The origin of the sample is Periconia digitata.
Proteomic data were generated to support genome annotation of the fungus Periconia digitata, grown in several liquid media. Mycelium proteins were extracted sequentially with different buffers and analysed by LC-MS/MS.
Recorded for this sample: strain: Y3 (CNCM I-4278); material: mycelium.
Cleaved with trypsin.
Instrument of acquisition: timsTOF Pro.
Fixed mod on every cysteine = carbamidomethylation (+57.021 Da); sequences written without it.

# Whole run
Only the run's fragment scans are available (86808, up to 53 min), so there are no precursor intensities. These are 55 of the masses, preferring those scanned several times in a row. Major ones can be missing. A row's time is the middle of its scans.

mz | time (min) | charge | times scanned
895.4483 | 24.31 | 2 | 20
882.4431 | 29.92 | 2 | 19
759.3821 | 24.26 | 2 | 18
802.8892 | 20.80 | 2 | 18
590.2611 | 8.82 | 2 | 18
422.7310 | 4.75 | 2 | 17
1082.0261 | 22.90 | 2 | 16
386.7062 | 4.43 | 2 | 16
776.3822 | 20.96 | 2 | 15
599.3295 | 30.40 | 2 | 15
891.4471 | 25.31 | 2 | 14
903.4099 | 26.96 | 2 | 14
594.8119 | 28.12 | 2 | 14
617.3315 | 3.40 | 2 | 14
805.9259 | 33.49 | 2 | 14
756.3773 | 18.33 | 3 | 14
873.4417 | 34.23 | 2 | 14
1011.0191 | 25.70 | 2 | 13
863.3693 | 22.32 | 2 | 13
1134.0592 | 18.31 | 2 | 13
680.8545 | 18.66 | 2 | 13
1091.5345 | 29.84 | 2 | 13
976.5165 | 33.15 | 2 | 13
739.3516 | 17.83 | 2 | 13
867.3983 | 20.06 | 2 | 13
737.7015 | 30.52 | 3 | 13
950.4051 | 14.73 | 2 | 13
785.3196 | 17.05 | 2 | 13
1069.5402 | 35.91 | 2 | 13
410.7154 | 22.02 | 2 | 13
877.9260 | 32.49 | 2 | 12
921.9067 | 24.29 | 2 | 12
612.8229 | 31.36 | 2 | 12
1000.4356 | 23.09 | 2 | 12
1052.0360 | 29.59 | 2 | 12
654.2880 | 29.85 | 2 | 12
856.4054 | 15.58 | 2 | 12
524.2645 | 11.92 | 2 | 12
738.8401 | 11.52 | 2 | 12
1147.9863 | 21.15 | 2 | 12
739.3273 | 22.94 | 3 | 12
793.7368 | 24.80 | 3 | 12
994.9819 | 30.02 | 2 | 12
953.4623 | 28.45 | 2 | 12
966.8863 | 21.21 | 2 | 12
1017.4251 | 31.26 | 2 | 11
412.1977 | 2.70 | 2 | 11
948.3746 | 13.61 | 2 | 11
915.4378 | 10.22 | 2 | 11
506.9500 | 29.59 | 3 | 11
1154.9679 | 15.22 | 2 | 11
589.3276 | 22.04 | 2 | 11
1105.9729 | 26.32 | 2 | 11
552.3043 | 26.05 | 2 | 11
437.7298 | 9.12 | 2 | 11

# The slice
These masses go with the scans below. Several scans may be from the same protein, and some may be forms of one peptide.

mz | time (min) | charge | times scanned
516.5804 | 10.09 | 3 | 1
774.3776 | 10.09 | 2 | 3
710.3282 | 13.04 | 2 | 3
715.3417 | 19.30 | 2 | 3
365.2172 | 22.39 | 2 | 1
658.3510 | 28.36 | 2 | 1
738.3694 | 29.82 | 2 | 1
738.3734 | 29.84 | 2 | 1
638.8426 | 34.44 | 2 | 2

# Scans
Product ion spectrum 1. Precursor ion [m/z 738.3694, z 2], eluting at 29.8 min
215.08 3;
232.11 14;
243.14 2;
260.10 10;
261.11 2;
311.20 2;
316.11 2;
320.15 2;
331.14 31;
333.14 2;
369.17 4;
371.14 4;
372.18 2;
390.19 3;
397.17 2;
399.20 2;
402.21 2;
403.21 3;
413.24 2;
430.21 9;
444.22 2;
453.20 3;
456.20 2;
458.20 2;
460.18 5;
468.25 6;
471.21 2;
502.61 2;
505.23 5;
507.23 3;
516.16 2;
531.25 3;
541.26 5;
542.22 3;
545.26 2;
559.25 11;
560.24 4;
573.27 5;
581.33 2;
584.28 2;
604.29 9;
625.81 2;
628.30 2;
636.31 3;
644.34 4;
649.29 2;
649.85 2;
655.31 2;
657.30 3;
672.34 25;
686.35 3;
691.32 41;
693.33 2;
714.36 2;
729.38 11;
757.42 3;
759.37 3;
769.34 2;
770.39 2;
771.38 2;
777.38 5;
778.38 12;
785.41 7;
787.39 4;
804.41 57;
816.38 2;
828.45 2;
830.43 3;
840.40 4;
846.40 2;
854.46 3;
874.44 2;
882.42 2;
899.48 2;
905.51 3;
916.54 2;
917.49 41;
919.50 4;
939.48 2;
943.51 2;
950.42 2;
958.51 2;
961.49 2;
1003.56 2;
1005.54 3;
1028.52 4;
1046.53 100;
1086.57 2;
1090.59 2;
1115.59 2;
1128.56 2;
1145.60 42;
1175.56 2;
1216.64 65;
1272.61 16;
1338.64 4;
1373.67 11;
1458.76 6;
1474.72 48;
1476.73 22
Possible sequences:
1) CVAVEIISVDEGGK: high
Interpreted peaks: 390.19 -> y4, 505.23 -> y5, 604.29 -> y6, 691.32 -> y7, 804.41 -> y8, 917.49 -> y9, 1046.53 -> y10, 1145.60 -> y11, 1216.64 -> y12, 260.10 -> b2, 331.14 -> b3, 430.21 -> b4, 559.25 -> b5, 672.34 -> b6, 785.41 -> b7, 1272.61 -> b12, 372.18 -> y4-H2O, 787.39 -> y8-NH3, 899.48 -> y9-H2O, 1028.52 -> y10-H2O, 1128.56 -> y11-NH3, 649.85 -> y13-NH3++, 854.46 -> b8-H2O, 232.11 -> a2, 402.21 -> a4, 531.25 -> a5, 644.34 -> a6, 757.42 -> a7, 413.24 -> internal AVEI

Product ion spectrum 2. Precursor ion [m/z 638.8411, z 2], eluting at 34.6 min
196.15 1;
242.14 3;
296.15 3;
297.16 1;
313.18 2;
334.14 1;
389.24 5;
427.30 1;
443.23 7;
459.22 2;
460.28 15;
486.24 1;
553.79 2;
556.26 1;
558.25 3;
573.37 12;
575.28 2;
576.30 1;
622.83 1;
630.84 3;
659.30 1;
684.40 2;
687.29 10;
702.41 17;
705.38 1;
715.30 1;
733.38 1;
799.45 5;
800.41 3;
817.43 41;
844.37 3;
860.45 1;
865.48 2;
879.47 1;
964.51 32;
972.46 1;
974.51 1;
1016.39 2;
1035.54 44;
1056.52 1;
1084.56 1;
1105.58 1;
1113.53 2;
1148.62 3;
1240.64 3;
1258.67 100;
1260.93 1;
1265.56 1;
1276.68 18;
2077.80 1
Possible sequences:
1) QLAFDELATLR: high
Interpreted peaks: 389.24 -> y3, 460.28 -> y4, 573.37 -> y5, 702.41 -> y6, 817.43 -> y7, 964.51 -> y8, 1035.54 -> y9, 1148.62 -> y10, 313.18 -> b3, 575.28 -> b5, 684.40 -> y6-H2O, 800.41 -> y7-NH3, 296.15 -> b3-NH3, 443.23 -> b4-NH3, 558.25 -> b5-NH3, 687.29 -> b6-NH3, 972.46 -> b9-NH3, 1084.56 -> b10-H2O, 1276.68 -> precursor, 334.14 -> internal AFD

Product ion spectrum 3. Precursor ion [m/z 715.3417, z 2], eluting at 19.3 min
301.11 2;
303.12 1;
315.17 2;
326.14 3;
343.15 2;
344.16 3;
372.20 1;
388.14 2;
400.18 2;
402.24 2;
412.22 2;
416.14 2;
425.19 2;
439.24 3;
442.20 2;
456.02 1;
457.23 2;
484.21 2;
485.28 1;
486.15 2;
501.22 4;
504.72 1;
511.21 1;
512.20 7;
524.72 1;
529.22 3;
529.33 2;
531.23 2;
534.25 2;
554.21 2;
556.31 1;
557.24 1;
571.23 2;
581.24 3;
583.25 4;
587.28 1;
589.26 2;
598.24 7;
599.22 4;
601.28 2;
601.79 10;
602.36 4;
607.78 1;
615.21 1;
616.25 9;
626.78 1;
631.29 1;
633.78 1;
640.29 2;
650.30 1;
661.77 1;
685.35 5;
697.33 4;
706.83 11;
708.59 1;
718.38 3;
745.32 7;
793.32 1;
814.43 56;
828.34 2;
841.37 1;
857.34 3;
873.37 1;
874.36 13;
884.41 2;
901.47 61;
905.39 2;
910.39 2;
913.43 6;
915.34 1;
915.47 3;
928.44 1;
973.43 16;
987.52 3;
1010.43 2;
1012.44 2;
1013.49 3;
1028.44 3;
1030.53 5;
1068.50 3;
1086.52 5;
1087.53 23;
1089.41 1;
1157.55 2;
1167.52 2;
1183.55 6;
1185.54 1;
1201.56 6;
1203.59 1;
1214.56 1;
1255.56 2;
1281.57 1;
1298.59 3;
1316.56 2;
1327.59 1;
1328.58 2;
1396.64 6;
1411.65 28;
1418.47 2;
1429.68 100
Possible sequences:
1) LDNGESPDTVLNR: high
Interpreted peaks: 402.24 -> y3, 602.36 -> y5, 814.43 -> y7, 901.47 -> y8, 1087.53 -> y10, 1201.56 -> y11, 601.28 -> y11++, 343.15 -> b3, 400.18 -> b4, 529.22 -> b5, 616.25 -> b6, 1028.44 -> b10, 1255.56 -> b12, 1013.49 -> y9-NH3, 1183.55 -> y11-H2O, 1298.59 -> y12-H2O, 511.21 -> b5-H2O, 512.20 -> b5-NH3, 598.24 -> b6-H2O, 599.22 -> b6-NH3, 1010.43 -> b10-H2O, 315.17 -> a3, 706.83 -> precursor-NH3++, 1429.68 -> precursor, 301.11 -> internal NGE, 416.14 -> internal DNGE

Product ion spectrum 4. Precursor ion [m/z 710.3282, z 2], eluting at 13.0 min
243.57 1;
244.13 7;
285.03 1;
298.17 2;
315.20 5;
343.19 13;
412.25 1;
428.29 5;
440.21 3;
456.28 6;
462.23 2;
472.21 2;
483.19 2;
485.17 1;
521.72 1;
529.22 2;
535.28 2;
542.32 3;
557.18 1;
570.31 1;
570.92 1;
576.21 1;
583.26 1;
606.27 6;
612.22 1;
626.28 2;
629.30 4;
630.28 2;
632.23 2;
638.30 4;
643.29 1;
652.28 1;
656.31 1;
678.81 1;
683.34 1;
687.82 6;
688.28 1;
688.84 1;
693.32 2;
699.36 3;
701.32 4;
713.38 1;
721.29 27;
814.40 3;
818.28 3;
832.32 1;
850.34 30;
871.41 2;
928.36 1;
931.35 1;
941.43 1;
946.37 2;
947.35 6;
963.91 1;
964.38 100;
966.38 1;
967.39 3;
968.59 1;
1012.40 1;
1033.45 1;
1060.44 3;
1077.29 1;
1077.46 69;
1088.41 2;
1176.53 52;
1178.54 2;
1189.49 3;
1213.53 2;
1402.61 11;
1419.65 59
Possible sequences:
1) SGVVINEDGSEGEK: high
Interpreted peaks: 462.23 -> y4, 606.27 -> y6, 721.29 -> y7, 850.34 -> y8, 964.38 -> y9, 1077.46 -> y10, 1176.53 -> y11, 638.30 -> y12++, 244.13 -> b3, 343.19 -> b4, 456.28 -> b5, 699.36 -> b7, 814.40 -> b8, 871.41 -> b9, 832.32 -> y8-H2O, 946.37 -> y9-H2O, 947.35 -> y9-NH3, 1060.44 -> y10-NH3, 629.30 -> y12-H2O++, 941.43 -> b10-NH3, 315.20 -> a4, 701.32 -> precursor-H2O++, 1419.65 -> precursor

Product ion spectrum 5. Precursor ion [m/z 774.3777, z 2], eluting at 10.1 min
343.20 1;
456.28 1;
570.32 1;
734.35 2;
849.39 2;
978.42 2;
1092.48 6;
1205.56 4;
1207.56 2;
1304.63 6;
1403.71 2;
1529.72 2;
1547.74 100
Against scan 4, this peptide measures about 128.10 Da heavier. Recurring here: that scan's b4 and b5. Shifted by that mass: that scan's y6 to 734.35 (y7 here), y7 to 849.39 (y8 here), y8 to 978.42 (y9 here), y9 to 1092.48 (y10 here), y10 to 1205.56 (y11 here).
Possible sequences:
1) SGVVINEDGSEGEKK: high
Interpreted peaks: 734.35 -> y7, 849.39 -> y8, 978.42 -> y9, 1092.48 -> y10, 1205.56 -> y11, 1304.63 -> y12, 1403.71 -> y13, 343.20 -> b4, 456.28 -> b5, 570.32 -> b6, 1547.74 -> precursor

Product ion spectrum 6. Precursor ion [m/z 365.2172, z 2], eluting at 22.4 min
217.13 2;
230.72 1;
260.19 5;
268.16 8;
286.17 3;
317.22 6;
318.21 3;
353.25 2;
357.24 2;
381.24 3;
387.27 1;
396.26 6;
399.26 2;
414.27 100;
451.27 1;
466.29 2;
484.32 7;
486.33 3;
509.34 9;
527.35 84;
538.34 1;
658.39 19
Possible sequences:
1) AMIPGLK: high
Interpreted peaks: 260.19 -> y2, 317.22 -> y3, 414.27 -> y4, 527.35 -> y5, 658.39 -> y6, 396.26 -> y4-H2O, 381.24 -> internal IPGL

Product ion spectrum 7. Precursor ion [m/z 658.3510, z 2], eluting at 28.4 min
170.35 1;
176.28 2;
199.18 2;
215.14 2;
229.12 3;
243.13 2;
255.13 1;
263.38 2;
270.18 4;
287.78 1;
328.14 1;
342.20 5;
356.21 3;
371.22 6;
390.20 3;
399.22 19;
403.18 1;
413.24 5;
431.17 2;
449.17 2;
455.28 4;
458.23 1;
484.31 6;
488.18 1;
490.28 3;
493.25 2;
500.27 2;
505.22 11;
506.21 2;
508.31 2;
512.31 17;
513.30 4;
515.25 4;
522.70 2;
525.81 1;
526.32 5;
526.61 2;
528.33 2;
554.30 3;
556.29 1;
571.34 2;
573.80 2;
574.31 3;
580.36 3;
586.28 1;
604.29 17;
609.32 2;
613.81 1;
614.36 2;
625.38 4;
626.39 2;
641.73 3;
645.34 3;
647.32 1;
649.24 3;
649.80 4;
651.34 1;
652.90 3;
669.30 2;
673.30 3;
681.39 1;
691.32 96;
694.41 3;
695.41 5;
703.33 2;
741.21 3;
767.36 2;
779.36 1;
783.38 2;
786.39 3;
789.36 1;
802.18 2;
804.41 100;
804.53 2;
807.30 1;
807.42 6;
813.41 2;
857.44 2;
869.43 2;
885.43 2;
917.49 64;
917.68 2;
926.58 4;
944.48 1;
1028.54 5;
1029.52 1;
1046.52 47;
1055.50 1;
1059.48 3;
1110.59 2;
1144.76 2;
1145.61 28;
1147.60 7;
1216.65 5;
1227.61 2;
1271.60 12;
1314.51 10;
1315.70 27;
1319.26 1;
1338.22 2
Compared with scan 1, this peptide measures about 160.04 Da lighter. Shared peaks include scan 1's y5, y6, y7, y8, y9, y10, y11 and y12. Shifted by that mass: that scan's b4 to 270.18 (b3 here), b5 to 399.22 (b4 here), b6 to 512.31 (b5 here), b7 to 625.38 (b6 here).
Possible sequences:
1) VAVEIISVDEGGK: high
Interpreted peaks: 390.20 -> y4, 505.22 -> y5, 604.29 -> y6, 691.32 -> y7, 804.41 -> y8, 917.49 -> y9, 1046.52 -> y10, 1145.61 -> y11, 1216.65 -> y12, 270.18 -> b3, 399.22 -> b4, 512.31 -> b5, 625.38 -> b6, 586.28 -> y6-H2O, 786.39 -> y8-H2O, 1028.54 -> y10-H2O, 1029.52 -> y10-NH3, 515.25 -> y10-NH3++, 694.41 -> b7-H2O, 484.31 -> a5, 1315.70 -> precursor, 229.12 -> internal VE, 413.24 -> internal AVEI, 431.17 -> internal SVDE, 455.28 -> internal VEII

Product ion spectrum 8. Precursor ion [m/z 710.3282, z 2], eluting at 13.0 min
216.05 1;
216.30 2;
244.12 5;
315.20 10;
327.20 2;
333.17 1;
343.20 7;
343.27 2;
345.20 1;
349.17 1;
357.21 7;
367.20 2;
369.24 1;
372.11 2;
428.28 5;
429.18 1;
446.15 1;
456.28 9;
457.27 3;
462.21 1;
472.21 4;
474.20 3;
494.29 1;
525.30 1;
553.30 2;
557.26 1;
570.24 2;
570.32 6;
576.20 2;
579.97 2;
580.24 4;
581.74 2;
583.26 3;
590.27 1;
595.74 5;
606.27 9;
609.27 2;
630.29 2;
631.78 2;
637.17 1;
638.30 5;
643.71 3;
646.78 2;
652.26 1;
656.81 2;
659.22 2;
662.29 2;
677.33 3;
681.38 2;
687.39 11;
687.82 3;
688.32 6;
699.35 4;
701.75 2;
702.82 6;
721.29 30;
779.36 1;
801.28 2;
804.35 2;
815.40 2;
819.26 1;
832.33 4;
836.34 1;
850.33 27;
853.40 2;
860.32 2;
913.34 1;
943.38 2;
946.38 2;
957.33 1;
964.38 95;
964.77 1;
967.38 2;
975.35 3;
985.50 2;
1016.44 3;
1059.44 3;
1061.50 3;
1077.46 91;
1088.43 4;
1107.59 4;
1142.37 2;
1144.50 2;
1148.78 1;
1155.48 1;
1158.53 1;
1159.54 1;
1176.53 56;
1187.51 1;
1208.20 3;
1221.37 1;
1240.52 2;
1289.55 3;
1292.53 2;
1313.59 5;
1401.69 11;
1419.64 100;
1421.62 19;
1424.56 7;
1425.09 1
The same precursor as scan 4 and at about the same time. The peaks in common include scan 4's y4, y6, y7, y8, y9, y10, y11 and y12++.
Possible sequences:
1) SGVVINEDGSEGEK: high
Interpreted peaks: 333.17 -> y3, 462.21 -> y4, 606.27 -> y6, 721.29 -> y7, 850.33 -> y8, 964.38 -> y9, 1077.46 -> y10, 1176.53 -> y11, 638.30 -> y12++, 244.12 -> b3, 343.20 -> b4, 456.28 -> b5, 570.32 -> b6, 699.35 -> b7, 1144.50 -> b12, 832.33 -> y8-H2O, 946.38 -> y9-H2O, 1059.44 -> y10-H2O, 1158.53 -> y11-H2O, 580.24 -> y11-NH3++, 553.30 -> b6-NH3, 853.40 -> b9-H2O, 428.28 -> a5, 1419.64 -> precursor, 327.20 -> internal VIN, 369.24 -> internal GVVI, 1159.54 -> y11-H2O 13C

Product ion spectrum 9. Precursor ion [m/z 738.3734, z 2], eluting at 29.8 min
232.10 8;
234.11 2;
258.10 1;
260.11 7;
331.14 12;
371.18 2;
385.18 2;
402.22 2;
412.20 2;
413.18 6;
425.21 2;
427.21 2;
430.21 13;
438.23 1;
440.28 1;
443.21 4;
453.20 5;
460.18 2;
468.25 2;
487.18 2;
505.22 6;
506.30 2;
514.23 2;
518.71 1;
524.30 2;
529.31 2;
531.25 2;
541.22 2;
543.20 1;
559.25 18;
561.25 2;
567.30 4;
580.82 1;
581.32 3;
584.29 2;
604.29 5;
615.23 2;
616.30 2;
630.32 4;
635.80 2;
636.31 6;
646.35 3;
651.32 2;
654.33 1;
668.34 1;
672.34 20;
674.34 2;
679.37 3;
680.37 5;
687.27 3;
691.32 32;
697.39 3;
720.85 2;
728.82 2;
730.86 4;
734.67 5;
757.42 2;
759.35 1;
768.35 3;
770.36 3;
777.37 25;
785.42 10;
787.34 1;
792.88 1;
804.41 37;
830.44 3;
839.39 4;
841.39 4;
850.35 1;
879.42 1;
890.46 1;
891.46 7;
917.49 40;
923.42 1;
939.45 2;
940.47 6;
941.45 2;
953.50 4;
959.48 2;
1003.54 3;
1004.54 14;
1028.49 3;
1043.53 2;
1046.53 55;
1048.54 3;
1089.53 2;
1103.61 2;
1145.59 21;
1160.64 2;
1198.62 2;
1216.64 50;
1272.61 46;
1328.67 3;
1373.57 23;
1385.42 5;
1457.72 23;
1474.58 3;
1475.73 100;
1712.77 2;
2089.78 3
The same precursor as scan 1 and at about the same time. The peaks in common include that scan's y5, y6, y7, y8, y9, y10, y11 and y12.
Possible sequences:
1) CVAVEIISVDEGGK: high
Interpreted peaks: 505.22 -> y5, 604.29 -> y6, 691.32 -> y7, 804.41 -> y8, 917.49 -> y9, 1046.53 -> y10, 1145.59 -> y11, 1216.64 -> y12, 260.11 -> b2, 331.14 -> b3, 430.21 -> b4, 559.25 -> b5, 672.34 -> b6, 785.42 -> b7, 1272.61 -> b12, 1198.62 -> y12-H2O, 412.20 -> b4-H2O, 654.33 -> b6-H2O, 953.50 -> b9-H2O, 402.22 -> a4, 757.42 -> a7, 1475.73 -> precursor
Probable second peptide in the scan: EQGGVLLPEQFEK, 2+, precursor 737.38. Ions: 697.39 -> b7, 777.37 -> y6, 890.46 -> y7, 1003.54 -> y8

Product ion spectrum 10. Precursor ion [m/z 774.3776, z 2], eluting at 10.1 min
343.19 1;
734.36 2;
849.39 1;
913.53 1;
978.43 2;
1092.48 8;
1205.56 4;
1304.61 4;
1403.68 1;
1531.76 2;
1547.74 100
Same precursor as scan 5 and at about the same time. Recurring here: scan 5's b4, y7, y8, y9, y10, y11, y12 and y13.
Possible sequences:
1) SGVVINEDGSEGEKK: high
Interpreted peaks: 734.36 -> y7, 849.39 -> y8, 978.43 -> y9, 1092.48 -> y10, 1205.56 -> y11, 1304.61 -> y12, 1403.68 -> y13, 343.19 -> b4, 1547.74 -> precursor

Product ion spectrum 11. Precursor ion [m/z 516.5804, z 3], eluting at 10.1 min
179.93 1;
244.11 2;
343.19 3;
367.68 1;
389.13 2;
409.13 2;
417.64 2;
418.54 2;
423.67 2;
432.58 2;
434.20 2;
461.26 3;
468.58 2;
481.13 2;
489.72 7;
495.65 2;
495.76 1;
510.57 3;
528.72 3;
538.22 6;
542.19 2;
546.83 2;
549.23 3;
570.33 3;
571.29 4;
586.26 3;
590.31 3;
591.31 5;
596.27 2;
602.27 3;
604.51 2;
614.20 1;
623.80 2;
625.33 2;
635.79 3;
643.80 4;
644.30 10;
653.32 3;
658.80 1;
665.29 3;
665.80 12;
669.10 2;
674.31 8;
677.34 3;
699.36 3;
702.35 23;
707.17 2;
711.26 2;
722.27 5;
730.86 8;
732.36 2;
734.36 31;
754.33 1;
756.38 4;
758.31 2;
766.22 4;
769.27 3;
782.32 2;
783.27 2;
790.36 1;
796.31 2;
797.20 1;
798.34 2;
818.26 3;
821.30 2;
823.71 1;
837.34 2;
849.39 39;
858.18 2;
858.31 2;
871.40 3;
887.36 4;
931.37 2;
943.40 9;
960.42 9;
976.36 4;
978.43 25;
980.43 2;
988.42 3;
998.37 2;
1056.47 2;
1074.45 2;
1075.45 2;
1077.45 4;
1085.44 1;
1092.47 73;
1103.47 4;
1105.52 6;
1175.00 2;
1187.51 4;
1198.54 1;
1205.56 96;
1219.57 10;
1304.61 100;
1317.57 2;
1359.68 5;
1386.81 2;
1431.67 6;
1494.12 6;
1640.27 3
Same neutral mass as scan 10, at another charge and at about the same time. The peaks in common include scan 10's y7, y8, y9, y10, y11 and y12.
Possible sequences:
1) SGVVINEDGSEGEKK: high
Interpreted peaks: 461.26 -> y4, 590.31 -> y5, 677.34 -> y6, 734.36 -> y7, 849.39 -> y8, 978.43 -> y9, 489.72 -> y9++, 1092.47 -> y10, 1205.56 -> y11, 1304.61 -> y12, 702.35 -> y13++, 730.86 -> y14++, 570.33 -> b6, 699.36 -> b7, 871.40 -> b9, 960.42 -> y9-H2O, 1075.45 -> y10-NH3, 538.22 -> y10-NH3++, 643.80 -> y12-H2O++, 644.30 -> y12-NH3++, 389.13 -> internal EDGS

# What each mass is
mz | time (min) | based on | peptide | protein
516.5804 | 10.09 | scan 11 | SGVVINEDGSEGEKK | leucine--tRNA ligase (A0A9W4U507)
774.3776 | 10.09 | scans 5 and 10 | SGVVINEDGSEGEKK | leucine--tRNA ligase (A0A9W4U507)
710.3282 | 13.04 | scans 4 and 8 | SGVVINEDGSEGEK | leucine--tRNA ligase (A0A9W4U507)
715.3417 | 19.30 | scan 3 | LDNGESPDTVLNR | leucine--tRNA ligase (A0A9W4U507)
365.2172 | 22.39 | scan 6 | AMIPGLK | leucine--tRNA ligase (A0A9W4U507)
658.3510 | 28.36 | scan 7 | VAVEIISVDEGGK | leucine--tRNA ligase (A0A9W4U507)
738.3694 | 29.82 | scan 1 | CVAVEIISVDEGGK | leucine--tRNA ligase (A0A9W4U507)
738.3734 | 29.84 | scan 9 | CVAVEIISVDEGGK | leucine--tRNA ligase (A0A9W4U507)
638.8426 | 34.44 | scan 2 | QLAFDELATLR | leucine--tRNA ligase (A0A9W4U507)

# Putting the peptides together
- Scans 1, 2, 3, 4, 5, 6, 7, 8, 9, 10 and 11: 7 peptides of leucine--tRNA ligase (PDIGIT_LOCUS1288, A0A9W4U507). These scans cover residues 1074-1104 and 1110-1138 of its 1166 residues.